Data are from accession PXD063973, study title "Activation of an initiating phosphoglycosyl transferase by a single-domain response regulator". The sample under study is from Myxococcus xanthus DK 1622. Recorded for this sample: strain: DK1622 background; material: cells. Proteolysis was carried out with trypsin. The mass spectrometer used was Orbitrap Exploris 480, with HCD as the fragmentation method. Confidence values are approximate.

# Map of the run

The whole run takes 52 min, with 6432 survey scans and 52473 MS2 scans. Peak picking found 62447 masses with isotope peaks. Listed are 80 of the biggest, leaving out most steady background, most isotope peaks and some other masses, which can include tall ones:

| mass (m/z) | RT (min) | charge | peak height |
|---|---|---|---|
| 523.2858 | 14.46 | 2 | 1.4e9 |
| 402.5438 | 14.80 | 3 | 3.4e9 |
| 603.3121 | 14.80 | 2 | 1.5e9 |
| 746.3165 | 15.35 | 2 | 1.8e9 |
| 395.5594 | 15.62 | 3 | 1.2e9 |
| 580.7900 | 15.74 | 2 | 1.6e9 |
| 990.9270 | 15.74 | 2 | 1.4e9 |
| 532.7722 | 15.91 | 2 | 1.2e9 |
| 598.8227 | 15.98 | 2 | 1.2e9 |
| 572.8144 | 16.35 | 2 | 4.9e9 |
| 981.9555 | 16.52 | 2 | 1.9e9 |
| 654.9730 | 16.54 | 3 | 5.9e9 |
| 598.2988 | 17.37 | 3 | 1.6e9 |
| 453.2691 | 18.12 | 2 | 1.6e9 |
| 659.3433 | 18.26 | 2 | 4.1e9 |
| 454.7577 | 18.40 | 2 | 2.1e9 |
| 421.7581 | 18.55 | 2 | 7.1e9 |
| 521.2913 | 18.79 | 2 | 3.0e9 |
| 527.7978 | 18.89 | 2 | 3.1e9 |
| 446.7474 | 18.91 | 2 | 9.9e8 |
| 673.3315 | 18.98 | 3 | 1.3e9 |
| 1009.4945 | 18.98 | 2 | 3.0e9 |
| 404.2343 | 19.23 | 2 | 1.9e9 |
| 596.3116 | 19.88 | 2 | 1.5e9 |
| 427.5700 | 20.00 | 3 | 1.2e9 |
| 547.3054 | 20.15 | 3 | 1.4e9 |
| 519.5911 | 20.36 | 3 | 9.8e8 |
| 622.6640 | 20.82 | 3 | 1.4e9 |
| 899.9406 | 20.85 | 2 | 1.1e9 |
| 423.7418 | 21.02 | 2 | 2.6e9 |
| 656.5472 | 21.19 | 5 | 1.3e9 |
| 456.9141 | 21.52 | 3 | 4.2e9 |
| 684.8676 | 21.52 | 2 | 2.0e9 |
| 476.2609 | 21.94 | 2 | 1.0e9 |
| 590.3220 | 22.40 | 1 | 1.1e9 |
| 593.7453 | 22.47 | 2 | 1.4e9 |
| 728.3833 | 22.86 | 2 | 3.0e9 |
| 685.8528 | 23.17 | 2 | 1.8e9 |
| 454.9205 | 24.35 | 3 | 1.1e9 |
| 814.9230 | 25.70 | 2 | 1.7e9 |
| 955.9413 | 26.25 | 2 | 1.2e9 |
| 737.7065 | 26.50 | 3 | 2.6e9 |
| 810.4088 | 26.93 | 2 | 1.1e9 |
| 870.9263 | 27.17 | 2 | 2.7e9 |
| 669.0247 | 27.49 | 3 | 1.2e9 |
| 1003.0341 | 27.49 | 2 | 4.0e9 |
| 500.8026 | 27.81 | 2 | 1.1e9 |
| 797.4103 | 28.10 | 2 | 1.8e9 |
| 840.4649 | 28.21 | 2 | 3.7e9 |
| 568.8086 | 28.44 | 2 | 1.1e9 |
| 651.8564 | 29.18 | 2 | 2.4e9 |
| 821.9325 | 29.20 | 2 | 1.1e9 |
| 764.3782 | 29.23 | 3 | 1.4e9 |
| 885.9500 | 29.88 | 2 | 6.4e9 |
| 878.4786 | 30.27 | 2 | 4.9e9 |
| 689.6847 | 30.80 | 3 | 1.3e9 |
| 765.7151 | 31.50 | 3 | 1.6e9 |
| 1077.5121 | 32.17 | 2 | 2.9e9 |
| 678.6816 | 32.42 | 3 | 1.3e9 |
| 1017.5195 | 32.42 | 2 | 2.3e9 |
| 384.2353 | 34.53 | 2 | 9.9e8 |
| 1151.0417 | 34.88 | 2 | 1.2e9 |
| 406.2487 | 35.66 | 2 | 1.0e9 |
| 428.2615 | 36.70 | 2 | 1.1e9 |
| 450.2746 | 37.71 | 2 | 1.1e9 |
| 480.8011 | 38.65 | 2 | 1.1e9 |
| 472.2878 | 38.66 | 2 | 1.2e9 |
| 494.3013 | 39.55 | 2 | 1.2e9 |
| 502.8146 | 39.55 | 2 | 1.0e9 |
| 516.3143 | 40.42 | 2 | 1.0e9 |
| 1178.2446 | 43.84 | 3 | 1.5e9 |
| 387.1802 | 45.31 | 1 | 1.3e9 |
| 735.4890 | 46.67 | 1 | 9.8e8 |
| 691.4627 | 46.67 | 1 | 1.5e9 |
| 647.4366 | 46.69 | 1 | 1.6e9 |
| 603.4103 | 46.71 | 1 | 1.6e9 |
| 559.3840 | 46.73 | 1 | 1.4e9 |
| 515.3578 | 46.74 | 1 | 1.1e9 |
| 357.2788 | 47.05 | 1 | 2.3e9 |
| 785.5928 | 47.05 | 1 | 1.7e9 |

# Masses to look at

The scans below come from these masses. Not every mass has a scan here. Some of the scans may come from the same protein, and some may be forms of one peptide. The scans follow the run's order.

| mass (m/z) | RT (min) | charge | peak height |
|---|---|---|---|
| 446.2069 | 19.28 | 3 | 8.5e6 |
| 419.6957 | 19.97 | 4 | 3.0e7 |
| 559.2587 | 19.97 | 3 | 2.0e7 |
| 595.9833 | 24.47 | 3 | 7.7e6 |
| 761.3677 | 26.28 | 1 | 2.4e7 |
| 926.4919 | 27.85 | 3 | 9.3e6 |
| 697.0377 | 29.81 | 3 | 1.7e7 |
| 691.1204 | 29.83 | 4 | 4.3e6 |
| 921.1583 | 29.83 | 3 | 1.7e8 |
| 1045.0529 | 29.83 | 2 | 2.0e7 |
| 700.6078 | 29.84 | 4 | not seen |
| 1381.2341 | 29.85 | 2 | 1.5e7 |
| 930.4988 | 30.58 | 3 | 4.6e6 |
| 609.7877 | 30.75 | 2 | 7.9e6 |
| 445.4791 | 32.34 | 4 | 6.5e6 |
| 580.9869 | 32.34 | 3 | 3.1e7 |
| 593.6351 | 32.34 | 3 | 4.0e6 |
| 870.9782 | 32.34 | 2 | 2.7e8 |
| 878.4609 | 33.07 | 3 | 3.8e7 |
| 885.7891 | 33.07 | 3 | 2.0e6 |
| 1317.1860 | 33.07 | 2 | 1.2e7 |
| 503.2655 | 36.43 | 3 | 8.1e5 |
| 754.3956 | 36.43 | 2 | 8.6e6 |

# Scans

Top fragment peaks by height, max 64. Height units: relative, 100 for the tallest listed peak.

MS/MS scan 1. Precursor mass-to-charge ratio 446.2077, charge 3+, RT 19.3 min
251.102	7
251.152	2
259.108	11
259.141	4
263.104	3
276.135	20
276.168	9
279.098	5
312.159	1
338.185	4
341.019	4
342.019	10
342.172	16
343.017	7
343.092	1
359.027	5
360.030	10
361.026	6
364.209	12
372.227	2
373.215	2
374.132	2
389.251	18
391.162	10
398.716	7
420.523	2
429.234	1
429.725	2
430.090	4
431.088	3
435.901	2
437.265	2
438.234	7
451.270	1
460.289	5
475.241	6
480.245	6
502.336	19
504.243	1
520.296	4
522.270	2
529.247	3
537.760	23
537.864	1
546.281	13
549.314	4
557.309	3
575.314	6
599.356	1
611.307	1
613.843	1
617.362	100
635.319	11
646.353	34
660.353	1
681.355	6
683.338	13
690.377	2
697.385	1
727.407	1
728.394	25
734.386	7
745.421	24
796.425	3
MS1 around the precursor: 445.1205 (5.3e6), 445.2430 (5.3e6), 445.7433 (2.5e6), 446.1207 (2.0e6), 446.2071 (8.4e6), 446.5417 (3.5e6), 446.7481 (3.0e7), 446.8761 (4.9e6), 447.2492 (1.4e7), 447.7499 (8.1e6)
What each peak is:
mz,ion
263.104,b2
338.185,y2
342.172,y5(2+)
398.716,y6(2+)
475.241,y3
480.245,y7(2+)
529.247,y4-17
537.760,y8(2+)
546.281,y4
683.338,y5
796.425,y6
Rank 1: DFDYLHAHYR
Certainty: 0.99
From: 2-oxoisovalerate dehydrogenase subunit alpha (MXAN_4564, Q1D3P1)

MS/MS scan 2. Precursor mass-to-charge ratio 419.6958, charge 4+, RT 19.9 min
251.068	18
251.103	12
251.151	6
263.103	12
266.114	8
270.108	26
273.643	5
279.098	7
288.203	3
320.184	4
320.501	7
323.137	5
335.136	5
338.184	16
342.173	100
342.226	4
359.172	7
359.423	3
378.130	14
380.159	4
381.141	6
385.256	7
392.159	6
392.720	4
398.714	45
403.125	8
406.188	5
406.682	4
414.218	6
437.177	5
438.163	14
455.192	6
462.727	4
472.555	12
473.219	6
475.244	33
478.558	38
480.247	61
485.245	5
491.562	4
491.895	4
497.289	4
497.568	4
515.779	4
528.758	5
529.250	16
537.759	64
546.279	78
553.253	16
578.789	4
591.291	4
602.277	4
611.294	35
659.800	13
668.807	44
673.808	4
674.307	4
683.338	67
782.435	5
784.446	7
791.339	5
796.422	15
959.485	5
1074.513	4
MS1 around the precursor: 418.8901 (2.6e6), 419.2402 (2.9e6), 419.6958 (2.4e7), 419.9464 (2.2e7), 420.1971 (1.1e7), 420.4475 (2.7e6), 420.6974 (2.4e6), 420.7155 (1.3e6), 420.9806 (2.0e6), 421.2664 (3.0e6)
Compared with scan 1, this peptide measures about 339.15 Da heavier. Shared peaks include scan 1's y3, y4, y5, y5(2+), y6, y6(2+), y7(2+) and y8(2+).
What each peak is:
mz,ion
251.103,internal DY-28
251.151,internal LH
263.103,internal DF
270.108,internal GPD
273.643,y4(2+)
279.098,internal DY
320.501,y7(3+)
323.137,b4-17
338.184,y2
342.173,y5(2+)
359.172,y11(4+)
359.423,y11(4+) iso1
378.130,internal DFD
398.714,y6(2+)
437.177,b5-18
438.163,b5-17
455.192,b5
475.244,y3
478.558,y11(3+)
480.247,y7(2+)
497.568,y12(3+)
528.758,y8-18(2+)
529.250,y4-17
537.759,y8(2+)
546.279,y4
611.294,y9(2+)
659.800,y10-18(2+)
668.807,y10(2+)
683.338,y5
796.422,y6
959.485,y7
1074.513,y8
Rank 1: GQGPDFDYLHAHYR
Certainty: 0.99
From: 2-oxoisovalerate dehydrogenase subunit alpha (MXAN_4564, Q1D3P1)

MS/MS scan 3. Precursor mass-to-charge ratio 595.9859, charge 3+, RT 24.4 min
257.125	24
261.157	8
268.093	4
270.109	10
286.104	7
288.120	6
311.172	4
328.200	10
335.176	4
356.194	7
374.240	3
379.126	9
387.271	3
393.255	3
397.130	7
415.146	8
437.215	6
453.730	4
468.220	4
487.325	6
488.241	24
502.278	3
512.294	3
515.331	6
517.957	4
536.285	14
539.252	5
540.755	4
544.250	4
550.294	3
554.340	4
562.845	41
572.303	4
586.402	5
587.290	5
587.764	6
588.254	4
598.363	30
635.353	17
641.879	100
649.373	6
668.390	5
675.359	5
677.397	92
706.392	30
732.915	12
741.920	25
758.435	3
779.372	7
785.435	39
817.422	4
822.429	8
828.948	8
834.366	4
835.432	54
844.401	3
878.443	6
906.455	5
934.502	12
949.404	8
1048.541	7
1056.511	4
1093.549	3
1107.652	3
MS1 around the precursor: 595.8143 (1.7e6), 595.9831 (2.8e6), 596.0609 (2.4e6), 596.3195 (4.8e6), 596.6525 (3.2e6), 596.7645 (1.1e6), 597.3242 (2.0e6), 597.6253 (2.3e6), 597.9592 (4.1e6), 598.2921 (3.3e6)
What each peak is:
mz,ion
270.109,internal SEA-18
286.104,b3-18
288.120,internal SEA
387.271,y3
393.255,y6(2+)
415.146,b4-18
562.845,y9(2+)
598.363,y10(2+)
641.879,y11(2+)
668.390,y12-18(2+)
677.397,y12(2+)
732.915,y13-18(2+)
741.920,y13(2+)
785.435,y14(2+)
828.948,y15(2+)
1107.652,y9-17
Rank 1: ESSEASAPLERELLVR
Certainty: 0.90
From: 2-oxoisovalerate dehydrogenase subunit alpha (MXAN_4564, Q1D3P1)

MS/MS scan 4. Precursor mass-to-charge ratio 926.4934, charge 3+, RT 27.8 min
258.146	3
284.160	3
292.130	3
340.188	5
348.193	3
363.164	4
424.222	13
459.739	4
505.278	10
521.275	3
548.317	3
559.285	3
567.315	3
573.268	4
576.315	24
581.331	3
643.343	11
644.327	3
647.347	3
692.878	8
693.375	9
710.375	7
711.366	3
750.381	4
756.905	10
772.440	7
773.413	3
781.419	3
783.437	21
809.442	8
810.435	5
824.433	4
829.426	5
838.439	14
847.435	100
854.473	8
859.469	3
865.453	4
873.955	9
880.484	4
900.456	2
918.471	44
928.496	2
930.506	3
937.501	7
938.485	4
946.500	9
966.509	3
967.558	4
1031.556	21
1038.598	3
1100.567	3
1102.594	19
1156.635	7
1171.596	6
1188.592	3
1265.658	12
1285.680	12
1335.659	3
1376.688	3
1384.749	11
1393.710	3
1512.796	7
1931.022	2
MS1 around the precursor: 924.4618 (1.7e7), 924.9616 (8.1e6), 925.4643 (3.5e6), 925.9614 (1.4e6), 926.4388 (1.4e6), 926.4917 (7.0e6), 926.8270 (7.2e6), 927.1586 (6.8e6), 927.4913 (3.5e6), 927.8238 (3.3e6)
What each peak is:
mz,ion
258.146,y2-17
284.160,internal PVS
292.130,internal QY
340.188,internal PIE
348.193,internal YAI
363.164,internal QYA
424.222,y8(2+)
459.739,y9(2+)
505.278,b4
521.275,y4
548.317,a5
559.285,b5-17
567.315,internal PIEVQ
573.268,internal PGTAM[+15.9949]V
576.315,b5
581.331,internal PVSSPI
643.343,b12(2+)
692.878,b13(2+)
693.375,b13(2+) iso1
750.381,y7
756.905,b14(2+)
772.440,b7
783.437,y8-64
829.426,y8-18
838.439,b15(2+)
847.435,y8
854.473,y9-64
859.469,b8
873.955,b16(2+)
900.456,y9-18
918.471,y9
928.496,b9-18
930.506,b17(2+)
946.500,b9
967.558,y10-64
1031.556,y10
1038.598,y11-64
1102.594,y11
1156.635,b11
1265.658,y12
1285.680,b12
1376.688,y13-17
1384.749,b13
1393.710,y13
1512.796,b14
1931.022,b18
Rank 1: KYNVAPVSSPIEVQYAIAPGTAM[+15.9949]VQK
Certainty: 0.99
From: 2-oxoisovalerate dehydrogenase subunit alpha (MXAN_4564, Q1D3P1)

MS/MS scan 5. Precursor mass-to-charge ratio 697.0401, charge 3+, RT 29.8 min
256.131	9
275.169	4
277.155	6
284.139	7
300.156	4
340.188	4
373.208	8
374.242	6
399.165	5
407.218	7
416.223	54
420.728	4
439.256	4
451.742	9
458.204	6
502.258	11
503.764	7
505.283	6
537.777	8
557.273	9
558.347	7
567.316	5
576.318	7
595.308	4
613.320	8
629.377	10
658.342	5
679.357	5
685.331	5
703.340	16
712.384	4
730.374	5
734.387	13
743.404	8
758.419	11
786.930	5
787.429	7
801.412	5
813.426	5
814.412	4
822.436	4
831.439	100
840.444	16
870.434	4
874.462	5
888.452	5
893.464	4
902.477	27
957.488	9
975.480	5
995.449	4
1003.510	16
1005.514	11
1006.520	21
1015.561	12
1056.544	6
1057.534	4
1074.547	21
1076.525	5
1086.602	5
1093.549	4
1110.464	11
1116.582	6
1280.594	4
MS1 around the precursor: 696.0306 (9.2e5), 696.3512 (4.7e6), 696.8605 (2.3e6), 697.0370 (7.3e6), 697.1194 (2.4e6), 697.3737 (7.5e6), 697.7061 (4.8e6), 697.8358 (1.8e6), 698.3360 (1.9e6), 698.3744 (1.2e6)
What each peak is:
mz,ion
256.131,b3-18
275.169,y2
340.188,internal PIE
374.242,y3
407.218,y8-18(2+)
416.223,y8(2+)
439.256,internal PIEV
451.742,y9(2+)
458.204,internal PGTAM
505.283,y4
557.273,internal PGTAMV
567.316,internal PIEVQ
576.318,y5
595.308,b6-18
613.320,b6
712.384,b7
730.374,internal PIEVQY
734.387,y7
813.426,y8-18
814.412,y8-17
822.436,b8-18
831.439,y8
840.444,b8
902.477,y9
1003.510,b9
1015.561,y10
1056.544,b10-18
1074.547,b10
1086.602,y11
Rank 1: VSSPIEVQYAIAPGTAMVQK
Certainty: 0.99
From: 2-oxoisovalerate dehydrogenase subunit alpha (MXAN_4564, Q1D3P1)

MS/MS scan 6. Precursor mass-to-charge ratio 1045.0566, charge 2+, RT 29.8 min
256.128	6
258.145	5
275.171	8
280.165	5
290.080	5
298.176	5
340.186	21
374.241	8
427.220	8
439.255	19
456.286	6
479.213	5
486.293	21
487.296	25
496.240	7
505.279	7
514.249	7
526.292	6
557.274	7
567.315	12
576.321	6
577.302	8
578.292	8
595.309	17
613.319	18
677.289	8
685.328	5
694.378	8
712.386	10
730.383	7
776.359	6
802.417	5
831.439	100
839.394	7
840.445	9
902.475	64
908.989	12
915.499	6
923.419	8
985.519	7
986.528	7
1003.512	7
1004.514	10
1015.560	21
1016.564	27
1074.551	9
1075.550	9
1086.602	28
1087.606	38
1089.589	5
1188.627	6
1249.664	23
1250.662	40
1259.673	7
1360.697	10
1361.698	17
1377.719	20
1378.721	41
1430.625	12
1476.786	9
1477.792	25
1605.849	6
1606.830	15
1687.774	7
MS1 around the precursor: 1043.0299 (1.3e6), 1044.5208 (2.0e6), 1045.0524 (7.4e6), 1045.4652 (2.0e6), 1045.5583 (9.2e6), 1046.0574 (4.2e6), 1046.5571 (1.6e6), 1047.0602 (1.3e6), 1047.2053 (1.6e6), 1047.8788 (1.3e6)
The same neutral mass as scan 5, in a different charge state and at about the same time. The peaks in common include scan 5's y2, y3, y4, y5, y8, y9, y10 and y11.
What each peak is:
mz,ion
256.128,b3-18
258.145,y2-17
275.171,y2
280.165,internal SPI-18
298.176,internal SPI
340.186,internal PIE
374.241,y3
427.220,internal SPIE
439.255,internal PIEV
505.279,y4
557.274,internal PGTAMV
567.315,internal PIEVQ
576.321,y5
595.309,b6-18
613.319,b6
694.378,b7-18
712.386,b7
730.383,y14-17(2+)
831.439,y8
840.445,b8
902.475,y9
1003.512,b9
1015.560,y10
1074.551,b10
1075.550,b10 iso1
1086.602,y11
1249.664,y12
1360.697,y13-17
1377.719,y13
1476.786,y14
Rank 1: VSSPIEVQYAIAPGTAMVQK
Certainty: 0.99
From: 2-oxoisovalerate dehydrogenase subunit alpha (MXAN_4564, Q1D3P1)

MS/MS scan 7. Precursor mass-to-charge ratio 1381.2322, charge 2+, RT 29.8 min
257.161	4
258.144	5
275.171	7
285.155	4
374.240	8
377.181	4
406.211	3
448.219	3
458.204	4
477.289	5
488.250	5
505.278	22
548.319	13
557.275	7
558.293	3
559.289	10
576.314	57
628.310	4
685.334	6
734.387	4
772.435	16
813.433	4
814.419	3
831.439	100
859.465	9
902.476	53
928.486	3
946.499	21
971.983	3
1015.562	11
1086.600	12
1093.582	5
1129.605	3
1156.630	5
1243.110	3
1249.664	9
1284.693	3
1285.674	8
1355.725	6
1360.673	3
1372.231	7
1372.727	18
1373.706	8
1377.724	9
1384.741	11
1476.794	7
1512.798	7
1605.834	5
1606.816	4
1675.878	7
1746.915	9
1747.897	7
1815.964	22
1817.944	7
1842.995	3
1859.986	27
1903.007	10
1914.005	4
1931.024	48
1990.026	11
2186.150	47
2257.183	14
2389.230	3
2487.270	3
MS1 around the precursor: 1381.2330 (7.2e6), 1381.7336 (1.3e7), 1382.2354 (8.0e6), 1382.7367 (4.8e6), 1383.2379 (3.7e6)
Relative to scan 4, the neutral mass is about 16.01 Da lighter. Shared peaks include that scan's b7, b8, b9, b11, b12, b13, b14 and b18. Moved by the same mass: that scan's y7 to 734.387, y8 to 831.439, y9 to 902.476, y10 to 1015.562, y11 to 1086.600.
What each peak is:
mz,ion
257.161,y2-18
258.144,y2-17
275.171,y2
285.155,internal NVA
374.240,y3
377.181,internal YNV
406.211,b3
448.219,internal YNVA
458.204,internal PGTAM
488.250,b4-17
505.278,b4
548.319,a5
557.275,internal PGTAMV
559.289,b5-17
576.314,b5
734.387,y7
772.435,b7
813.433,y8-18
814.419,y8-17
831.439,y8
859.465,b8
902.476,y9
928.486,b9-18
946.499,b9
1015.562,y10
1086.600,y11
1093.582,b21(2+)
1156.630,b11
1249.664,y12
1285.674,b12
1360.673,y13-17
1372.231,parent-18(2+)
1372.727,parent-17(2+)
1377.724,y13
1384.741,b13
1476.794,y14
1512.798,b14
1605.834,y15
1675.878,b15
1746.915,b16
1815.964,y17
1859.986,b17
1903.007,y18
1914.005,b18-17
1931.024,b18
1990.026,y19
2186.150,b21
2257.183,b22
2487.270,b24
Rank 1: KYNVAPVSSPIEVQYAIAPGTAMVQK
Certainty: 0.99
From: 2-oxoisovalerate dehydrogenase subunit alpha (MXAN_4564, Q1D3P1)

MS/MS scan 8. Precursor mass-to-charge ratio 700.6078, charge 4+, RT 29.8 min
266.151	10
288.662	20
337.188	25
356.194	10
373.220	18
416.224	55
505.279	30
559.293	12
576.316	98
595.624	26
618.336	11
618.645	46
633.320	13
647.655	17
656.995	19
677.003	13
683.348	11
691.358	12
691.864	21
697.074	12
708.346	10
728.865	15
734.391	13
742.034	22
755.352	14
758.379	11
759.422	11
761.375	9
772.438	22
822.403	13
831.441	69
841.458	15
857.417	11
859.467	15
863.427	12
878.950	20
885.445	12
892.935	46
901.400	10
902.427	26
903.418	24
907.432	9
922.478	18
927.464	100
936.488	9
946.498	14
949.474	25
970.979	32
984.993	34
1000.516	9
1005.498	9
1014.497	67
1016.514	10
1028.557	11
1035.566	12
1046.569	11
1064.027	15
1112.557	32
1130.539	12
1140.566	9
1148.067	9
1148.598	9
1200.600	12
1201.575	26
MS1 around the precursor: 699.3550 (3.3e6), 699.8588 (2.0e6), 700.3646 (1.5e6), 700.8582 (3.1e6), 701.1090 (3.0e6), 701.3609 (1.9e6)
Compared with scan 7, this peptide measures about 37.95 Da heavier. Shared peaks include that scan's b4, b5, b7, b8, b9, y7 and y8. Shifted by that mass, divided by the ion's charge: scan 7's b21(2+) to 1112.557.
What each peak is:
mz,ion
288.662,b5(2+)
337.188,b6(2+)
416.224,y8(2+)
505.279,b4
559.293,b5-17
576.316,b5
734.391,y7
772.438,b7
822.403,y15(2+)
831.441,y8
841.458,b8-18
857.417,b15(2+)
859.467,b8
885.445,y9-17
892.935,b16(2+)
927.464,y17(2+)
946.498,b9
949.474,b17(2+)
970.979,y18(2+)
984.993,b18(2+)
1005.498,y19-18(2+)
1014.497,y19(2+)
1064.027,y20(2+)
1112.557,b21(2+)
1148.067,b22(2+)
Rank 1: KYNVAPVSSPIEVQYAIAPGTAMVQK with a calcium ion in place of two protons (+37.947 Da) (unlocalised)
Certainty: 0.90
From: 2-oxoisovalerate dehydrogenase subunit alpha (MXAN_4564, Q1D3P1)

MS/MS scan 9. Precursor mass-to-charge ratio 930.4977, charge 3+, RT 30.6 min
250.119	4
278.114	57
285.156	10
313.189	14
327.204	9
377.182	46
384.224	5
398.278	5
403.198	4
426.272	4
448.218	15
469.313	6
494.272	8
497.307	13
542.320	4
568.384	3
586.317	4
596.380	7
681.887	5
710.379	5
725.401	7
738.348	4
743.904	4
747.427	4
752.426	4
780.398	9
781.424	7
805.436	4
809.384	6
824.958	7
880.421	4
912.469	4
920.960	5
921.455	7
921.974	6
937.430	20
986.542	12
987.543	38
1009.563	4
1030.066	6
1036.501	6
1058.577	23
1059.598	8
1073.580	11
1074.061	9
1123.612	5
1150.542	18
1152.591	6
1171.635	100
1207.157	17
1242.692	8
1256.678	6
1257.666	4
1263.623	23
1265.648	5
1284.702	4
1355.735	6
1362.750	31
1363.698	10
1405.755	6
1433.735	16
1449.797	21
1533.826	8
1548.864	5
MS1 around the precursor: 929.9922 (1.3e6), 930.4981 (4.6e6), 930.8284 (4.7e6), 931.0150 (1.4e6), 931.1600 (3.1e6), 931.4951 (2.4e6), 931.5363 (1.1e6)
What each peak is:
mz,ion
250.119,a2
278.114,b2
285.156,internal NVA
377.182,b3
403.198,internal TAMV
448.218,b4
494.272,y9(2+)
986.542,y18(2+)
987.543,y9
1030.066,y19(2+)
1058.577,y10
1073.580,y20(2+)
1171.635,y22(2+)
1207.157,y23(2+)
1242.692,y12
1256.678,y24(2+)
1405.755,y13
1533.826,y14
Rank 1: YNVAPVSSPIEVQYAIAPGTAMVQKR
Certainty: 0.90
From: 2-oxoisovalerate dehydrogenase subunit alpha (MXAN_4564, Q1D3P1)
Likely co-fragmented peptide: LVGGVAVINVGAATETEMK (2+, m/z 930.00): b4 327.204, b5 426.272, b6 497.307, b7 596.380, y9 937.430, y10 1036.501, y11 1150.542, y12 1263.623, y14 1433.735

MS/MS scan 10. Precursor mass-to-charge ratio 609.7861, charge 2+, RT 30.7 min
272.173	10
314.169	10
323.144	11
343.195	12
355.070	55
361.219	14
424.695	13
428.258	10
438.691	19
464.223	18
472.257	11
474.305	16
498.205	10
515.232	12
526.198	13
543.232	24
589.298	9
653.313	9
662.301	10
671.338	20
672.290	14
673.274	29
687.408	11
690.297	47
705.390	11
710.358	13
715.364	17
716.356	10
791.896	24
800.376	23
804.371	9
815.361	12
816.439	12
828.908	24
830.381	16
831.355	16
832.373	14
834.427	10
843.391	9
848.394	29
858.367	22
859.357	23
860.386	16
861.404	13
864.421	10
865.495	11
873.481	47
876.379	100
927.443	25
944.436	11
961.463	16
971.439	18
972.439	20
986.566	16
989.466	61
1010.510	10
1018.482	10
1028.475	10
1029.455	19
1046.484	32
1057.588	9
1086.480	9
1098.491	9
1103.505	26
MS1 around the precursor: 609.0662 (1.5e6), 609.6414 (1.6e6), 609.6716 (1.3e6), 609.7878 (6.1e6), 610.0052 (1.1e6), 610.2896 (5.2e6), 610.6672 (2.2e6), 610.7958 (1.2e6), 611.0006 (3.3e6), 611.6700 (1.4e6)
What each peak is:
mz,ion
323.144,b3
343.195,y4
438.691,b7(2+)
515.232,b9-17(2+)
526.198,b5-17
543.232,b5
662.301,a6
672.290,b6-18
673.274,b6-17
690.297,b6
858.367,b7-18
859.357,b7-17
876.379,b7
961.463,a8
971.439,b8-18
972.439,b8-17
989.466,b8
1018.482,a9
1028.475,b9-18
1029.455,b9-17
1046.484,b9
1086.480,b10-17
1103.505,b10
Rank 1: QGHGYFWIGGP
Certainty: 0.99
From: 2-oxoisovalerate dehydrogenase subunit alpha (MXAN_4564, Q1D3P1)

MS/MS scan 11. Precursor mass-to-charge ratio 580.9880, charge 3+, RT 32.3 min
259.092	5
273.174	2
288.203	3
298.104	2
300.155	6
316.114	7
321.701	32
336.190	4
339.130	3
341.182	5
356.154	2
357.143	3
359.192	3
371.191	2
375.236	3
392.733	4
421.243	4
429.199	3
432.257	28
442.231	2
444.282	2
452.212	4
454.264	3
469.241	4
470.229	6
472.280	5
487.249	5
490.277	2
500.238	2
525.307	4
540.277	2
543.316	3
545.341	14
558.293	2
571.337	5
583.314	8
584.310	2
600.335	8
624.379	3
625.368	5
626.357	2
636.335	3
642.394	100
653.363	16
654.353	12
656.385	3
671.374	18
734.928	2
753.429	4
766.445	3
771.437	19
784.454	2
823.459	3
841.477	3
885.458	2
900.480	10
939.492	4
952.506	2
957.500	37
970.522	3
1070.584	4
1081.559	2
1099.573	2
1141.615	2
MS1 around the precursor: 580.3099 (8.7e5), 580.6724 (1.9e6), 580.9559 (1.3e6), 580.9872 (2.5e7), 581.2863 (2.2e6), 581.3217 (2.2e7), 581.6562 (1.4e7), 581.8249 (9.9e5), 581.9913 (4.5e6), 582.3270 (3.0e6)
What each peak is:
mz,ion
259.092,internal EE
273.174,y5(2+)
288.203,y2
298.104,internal GEE-18
300.155,internal LGE
316.114,internal GEE
321.701,y6(2+)
356.154,b4-18
357.143,b4-17
359.192,internal SGTL
371.191,internal ALGE
375.236,y3
429.199,internal LGEE
432.257,y4
442.231,y8-17(2+)
469.241,b5-18
470.229,b5-17
487.249,b5
545.341,y5
583.314,b6-17
600.335,b6
624.379,y6-18
625.368,y6-17
642.394,y6
653.363,b7-18
654.353,b7-17
671.374,b7
734.928,y14(2+)
753.429,y7-18
766.445,b8-18
771.437,y7
784.454,b8
841.477,b9
900.480,y8
939.492,y9-18
952.506,b10-18
957.500,y9
970.522,b10
1070.584,y10
1081.559,b11-18
1099.573,b11
1141.615,y11
Rank 1: QSGTLLALGEEPIGSLR
Certainty: 0.99
From: 2-oxoisovalerate dehydrogenase subunit alpha (MXAN_4564, Q1D3P1)

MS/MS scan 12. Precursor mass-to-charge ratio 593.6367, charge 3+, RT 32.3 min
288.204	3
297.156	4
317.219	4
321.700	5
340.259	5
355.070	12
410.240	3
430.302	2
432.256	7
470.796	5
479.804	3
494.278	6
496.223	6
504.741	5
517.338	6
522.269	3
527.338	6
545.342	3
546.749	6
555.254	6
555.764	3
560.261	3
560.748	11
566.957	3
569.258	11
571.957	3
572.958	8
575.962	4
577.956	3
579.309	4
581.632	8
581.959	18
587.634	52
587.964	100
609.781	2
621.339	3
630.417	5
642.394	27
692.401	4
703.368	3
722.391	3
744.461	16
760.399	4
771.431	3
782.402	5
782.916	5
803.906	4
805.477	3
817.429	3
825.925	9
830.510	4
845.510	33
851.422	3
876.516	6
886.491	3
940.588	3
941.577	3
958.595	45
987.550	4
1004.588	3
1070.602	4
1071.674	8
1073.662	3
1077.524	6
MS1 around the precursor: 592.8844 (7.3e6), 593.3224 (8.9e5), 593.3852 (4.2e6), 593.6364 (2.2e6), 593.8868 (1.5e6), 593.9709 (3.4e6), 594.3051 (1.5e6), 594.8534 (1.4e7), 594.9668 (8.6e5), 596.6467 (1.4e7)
Relative to scan 11, the neutral mass is about 37.95 Da heavier. The peaks in common include scan 11's y2, y4, y5, y6, y6(2+) and y7.
What each peak is:
mz,ion
288.204,y2
321.700,y6(2+)
432.256,y4
527.338,y5-18
545.342,y5
587.634,parent-18(3+)
587.964,parent-17(3+)
642.394,y6
703.368,y13(2+)
771.431,y7
782.402,y15(2+)
825.925,y16(2+)
Rank 1: QSGTLLALGEEPIGSLR plus a calcium ion in place of two protons (+37.947 Da), site not determined
Certainty: 0.90
From: 2-oxoisovalerate dehydrogenase subunit alpha (MXAN_4564, Q1D3P1)

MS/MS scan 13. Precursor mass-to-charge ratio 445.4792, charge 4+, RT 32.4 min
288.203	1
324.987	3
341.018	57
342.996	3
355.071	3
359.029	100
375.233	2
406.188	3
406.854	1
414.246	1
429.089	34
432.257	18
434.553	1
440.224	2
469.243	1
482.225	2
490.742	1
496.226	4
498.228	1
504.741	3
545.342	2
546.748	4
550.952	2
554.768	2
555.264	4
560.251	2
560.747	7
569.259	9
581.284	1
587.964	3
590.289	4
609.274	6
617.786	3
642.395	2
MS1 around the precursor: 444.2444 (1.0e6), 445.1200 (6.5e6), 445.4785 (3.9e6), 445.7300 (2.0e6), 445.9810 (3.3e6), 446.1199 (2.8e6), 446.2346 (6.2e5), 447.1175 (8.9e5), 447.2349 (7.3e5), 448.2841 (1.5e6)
What each peak is:
mz,ion
288.203,y2
375.233,y3
414.246,y4-18
432.257,y4
469.243,b5-18
498.228,y9(2+)
545.342,y5
554.768,y10(2+)
581.284,y11-18(2+)
590.289,y11(2+)
642.395,y6
Rank 1: QSGTLLALGEEPIGSLR and a calcium ion in place of two protons (+37.947 Da), position not fixed by the fragments
Certainty: 0.40
From: 2-oxoisovalerate dehydrogenase subunit alpha (MXAN_4564, Q1D3P1), if the peptide is right

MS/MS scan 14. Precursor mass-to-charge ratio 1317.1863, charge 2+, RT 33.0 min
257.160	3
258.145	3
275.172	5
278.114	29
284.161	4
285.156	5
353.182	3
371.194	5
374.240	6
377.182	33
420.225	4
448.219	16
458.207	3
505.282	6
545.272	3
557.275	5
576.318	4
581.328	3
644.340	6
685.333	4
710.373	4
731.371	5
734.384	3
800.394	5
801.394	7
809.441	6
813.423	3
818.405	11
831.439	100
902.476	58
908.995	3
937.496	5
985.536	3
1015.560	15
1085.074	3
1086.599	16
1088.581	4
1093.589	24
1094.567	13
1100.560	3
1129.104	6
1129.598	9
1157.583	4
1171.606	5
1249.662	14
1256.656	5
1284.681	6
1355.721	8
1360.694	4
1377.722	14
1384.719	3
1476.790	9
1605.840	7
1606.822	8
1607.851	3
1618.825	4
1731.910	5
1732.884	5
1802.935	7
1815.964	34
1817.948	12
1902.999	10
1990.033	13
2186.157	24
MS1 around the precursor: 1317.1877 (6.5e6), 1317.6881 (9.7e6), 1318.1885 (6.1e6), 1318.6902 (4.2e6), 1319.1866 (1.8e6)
Relative to scan 7, this peptide measures about 128.09 Da lighter. Recurring here: that scan's y11, y12, y13, y14, y15, y17, y18 and y19. Moved by the same mass: that scan's b3 to 278.114 (b2 here), b4 to 377.182 (b3 here), b5 to 448.219 (b4 here), b7 to 644.340 (b6 here), b8 to 731.371 (b7 here).
What each peak is:
mz,ion
257.160,y2-18
258.145,y2-17
275.172,y2
278.114,b2
284.161,internal PVS
285.156,internal NVA
371.194,internal PVSS
374.240,y3
377.182,b3
420.225,a4
448.219,b4
458.207,internal PGTAM
505.282,y4
545.272,b5
557.275,internal PGTAMV
576.318,y5
581.328,internal PVSSPI
644.340,b6
731.371,b7
734.384,y7
800.394,b8-18
813.423,y8-18
818.405,b8
831.439,y8
902.476,y9
1015.560,y10
1085.074,y21-17(2+)
1086.599,y11
1093.589,y21(2+)
1129.104,y22(2+)
1129.598,y22(2+) iso1
1157.583,b11
1249.662,y12
1256.656,b12
1360.694,y13-17
1377.722,y13
1384.719,b13
1476.790,y14
1605.840,y15
1618.825,b15
1731.910,b16
1802.935,b17
1815.964,y17
1902.999,y18
1990.033,y19
2186.157,y21
Rank 1: YNVAPVSSPIEVQYAIAPGTAMVQK
Certainty: 0.99
From: 2-oxoisovalerate dehydrogenase subunit alpha (MXAN_4564, Q1D3P1)

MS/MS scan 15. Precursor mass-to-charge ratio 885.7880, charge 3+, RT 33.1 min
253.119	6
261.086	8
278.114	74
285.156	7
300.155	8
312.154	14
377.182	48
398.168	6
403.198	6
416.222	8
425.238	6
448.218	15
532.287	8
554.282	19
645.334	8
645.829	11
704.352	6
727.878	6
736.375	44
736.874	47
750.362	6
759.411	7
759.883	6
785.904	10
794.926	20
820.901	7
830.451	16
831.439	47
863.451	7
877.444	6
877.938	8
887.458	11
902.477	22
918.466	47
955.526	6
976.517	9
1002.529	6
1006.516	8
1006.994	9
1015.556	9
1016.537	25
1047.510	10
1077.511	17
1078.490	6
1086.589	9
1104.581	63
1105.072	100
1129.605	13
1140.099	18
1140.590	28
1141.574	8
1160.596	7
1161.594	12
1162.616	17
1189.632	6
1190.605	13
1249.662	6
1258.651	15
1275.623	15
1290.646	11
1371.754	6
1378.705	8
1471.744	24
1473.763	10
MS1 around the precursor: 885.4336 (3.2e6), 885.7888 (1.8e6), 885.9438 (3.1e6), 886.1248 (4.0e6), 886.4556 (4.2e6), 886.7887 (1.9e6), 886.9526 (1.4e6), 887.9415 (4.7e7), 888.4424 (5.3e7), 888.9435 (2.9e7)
What each peak is:
mz,ion
261.086,b2-17
278.114,b2
285.156,internal NVA
377.182,b3
403.198,internal TAMV
416.222,y8(2+)
448.218,b4
831.439,y8
902.477,y9
1006.516,y19(2+)
1015.556,y10
1086.589,y11
1104.581,y21(2+)
1140.099,y22(2+)
1189.632,y23(2+)
1249.662,y12
Rank 1: YNVAPVSSPIEVQYAIAPGTAMVQK with a sodium ion in place of a proton (+21.982 Da); the site is not settled
Certainty: 0.40
From: 2-oxoisovalerate dehydrogenase subunit alpha (MXAN_4564, Q1D3P1), if the peptide is right

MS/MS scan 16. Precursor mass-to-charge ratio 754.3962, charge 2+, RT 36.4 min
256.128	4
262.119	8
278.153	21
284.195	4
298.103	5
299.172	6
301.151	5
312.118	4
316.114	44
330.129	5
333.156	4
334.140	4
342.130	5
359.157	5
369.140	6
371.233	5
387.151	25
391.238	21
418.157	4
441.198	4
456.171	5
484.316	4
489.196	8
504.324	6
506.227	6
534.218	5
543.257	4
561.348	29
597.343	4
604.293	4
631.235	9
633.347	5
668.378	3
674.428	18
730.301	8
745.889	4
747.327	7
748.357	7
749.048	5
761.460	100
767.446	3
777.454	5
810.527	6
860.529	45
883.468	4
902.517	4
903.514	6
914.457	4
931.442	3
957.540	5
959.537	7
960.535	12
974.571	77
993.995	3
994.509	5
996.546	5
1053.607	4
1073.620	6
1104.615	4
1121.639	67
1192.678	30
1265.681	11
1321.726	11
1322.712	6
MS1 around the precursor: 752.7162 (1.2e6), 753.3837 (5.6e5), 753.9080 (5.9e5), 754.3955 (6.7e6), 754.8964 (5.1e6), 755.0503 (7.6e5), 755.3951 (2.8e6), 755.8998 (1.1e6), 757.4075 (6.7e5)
What each peak is:
mz,ion
262.119,internal FN
278.153,y2
284.195,internal LGL
298.103,b3-18
301.151,internal NVS
312.118,internal EEA-18
316.114,b3
330.129,internal EEA
333.156,internal AFN
359.157,a4
369.140,b4-18
387.151,b4
391.238,y3
504.324,y4
506.227,a5
534.218,b5
561.348,y5
631.235,b6-17
674.428,y6
730.301,b7-17
745.889,parent-17(2+)
747.327,b7
761.460,y7
860.529,y8
957.540,y9-17
974.571,y9
1104.615,y10-17
1121.639,y10
1192.678,y11
1321.726,y12
Rank 1: GEEAFNVSLGLLMK
Certainty: 0.99
From: 2-oxoisovalerate dehydrogenase subunit alpha (MXAN_4564, Q1D3P1)

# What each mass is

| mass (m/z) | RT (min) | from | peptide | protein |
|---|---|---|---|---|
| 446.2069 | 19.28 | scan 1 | DFDYLHAHYR | 2-oxoisovalerate dehydrogenase subunit alpha (Q1D3P1) |
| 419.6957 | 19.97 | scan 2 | GQGPDFDYLHAHYR | 2-oxoisovalerate dehydrogenase subunit alpha (Q1D3P1) |
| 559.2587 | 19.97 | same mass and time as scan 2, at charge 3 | GQGPDFDYLHAHYR | 2-oxoisovalerate dehydrogenase subunit alpha (Q1D3P1) |
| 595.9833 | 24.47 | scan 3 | ESSEASAPLERELLVR | 2-oxoisovalerate dehydrogenase subunit alpha (Q1D3P1) |
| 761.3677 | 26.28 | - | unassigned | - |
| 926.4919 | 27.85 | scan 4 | KYNVAPVSSPIEVQYAIAPGTAM[+15.9949]VQK | 2-oxoisovalerate dehydrogenase subunit alpha (Q1D3P1) |
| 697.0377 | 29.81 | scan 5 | VSSPIEVQYAIAPGTAMVQK | 2-oxoisovalerate dehydrogenase subunit alpha (Q1D3P1) |
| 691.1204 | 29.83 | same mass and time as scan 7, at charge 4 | KYNVAPVSSPIEVQYAIAPGTAMVQK | 2-oxoisovalerate dehydrogenase subunit alpha (Q1D3P1) |
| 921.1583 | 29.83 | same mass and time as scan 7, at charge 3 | KYNVAPVSSPIEVQYAIAPGTAMVQK | 2-oxoisovalerate dehydrogenase subunit alpha (Q1D3P1) |
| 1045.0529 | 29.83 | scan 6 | VSSPIEVQYAIAPGTAMVQK | 2-oxoisovalerate dehydrogenase subunit alpha (Q1D3P1) |
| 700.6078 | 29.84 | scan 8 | KYNVAPVSSPIEVQYAIAPGTAMVQK plus a calcium ion in place of two protons (+37.947 Da), site not determined | 2-oxoisovalerate dehydrogenase subunit alpha (Q1D3P1) |
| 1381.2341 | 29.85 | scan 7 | KYNVAPVSSPIEVQYAIAPGTAMVQK | 2-oxoisovalerate dehydrogenase subunit alpha (Q1D3P1) |
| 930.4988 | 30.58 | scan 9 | YNVAPVSSPIEVQYAIAPGTAMVQKR | 2-oxoisovalerate dehydrogenase subunit alpha (Q1D3P1) |
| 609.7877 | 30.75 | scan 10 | QGHGYFWIGGP | 2-oxoisovalerate dehydrogenase subunit alpha (Q1D3P1) |
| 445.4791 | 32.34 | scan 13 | QSGTLLALGEEPIGSLR, carrying a calcium ion in place of two protons (+37.947 Da) at an undetermined site (only a guess) | 2-oxoisovalerate dehydrogenase subunit alpha (Q1D3P1), if the peptide is right |
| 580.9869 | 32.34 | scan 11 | QSGTLLALGEEPIGSLR | 2-oxoisovalerate dehydrogenase subunit alpha (Q1D3P1) |
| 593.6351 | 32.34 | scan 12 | QSGTLLALGEEPIGSLR plus a calcium ion in place of two protons (+37.947 Da), site not determined | 2-oxoisovalerate dehydrogenase subunit alpha (Q1D3P1) |
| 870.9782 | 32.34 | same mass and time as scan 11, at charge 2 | QSGTLLALGEEPIGSLR | 2-oxoisovalerate dehydrogenase subunit alpha (Q1D3P1) |
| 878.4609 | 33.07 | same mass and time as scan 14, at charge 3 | YNVAPVSSPIEVQYAIAPGTAMVQK | 2-oxoisovalerate dehydrogenase subunit alpha (Q1D3P1) |
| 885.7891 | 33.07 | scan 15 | YNVAPVSSPIEVQYAIAPGTAMVQK + a sodium ion in place of a proton (+21.982 Da) (site open) (only a guess) | 2-oxoisovalerate dehydrogenase subunit alpha (Q1D3P1), if the peptide is right |
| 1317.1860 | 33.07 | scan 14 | YNVAPVSSPIEVQYAIAPGTAMVQK | 2-oxoisovalerate dehydrogenase subunit alpha (Q1D3P1) |
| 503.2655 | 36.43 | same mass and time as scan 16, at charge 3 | GEEAFNVSLGLLMK | 2-oxoisovalerate dehydrogenase subunit alpha (Q1D3P1) |
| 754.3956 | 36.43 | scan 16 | GEEAFNVSLGLLMK | 2-oxoisovalerate dehydrogenase subunit alpha (Q1D3P1) |

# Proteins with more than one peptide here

- Scans 1, 2, 3, 4, 5, 6, 7, 8, 9, 10, 11, 12, 14 and 16: 10 peptides of 2-oxoisovalerate dehydrogenase subunit alpha (MXAN_4564, Q1D3P1). These scans cover residues 9-24, 45-69, 71-101 and 125-151 of its 336 residues. Scans 13 and 15 may belong here too.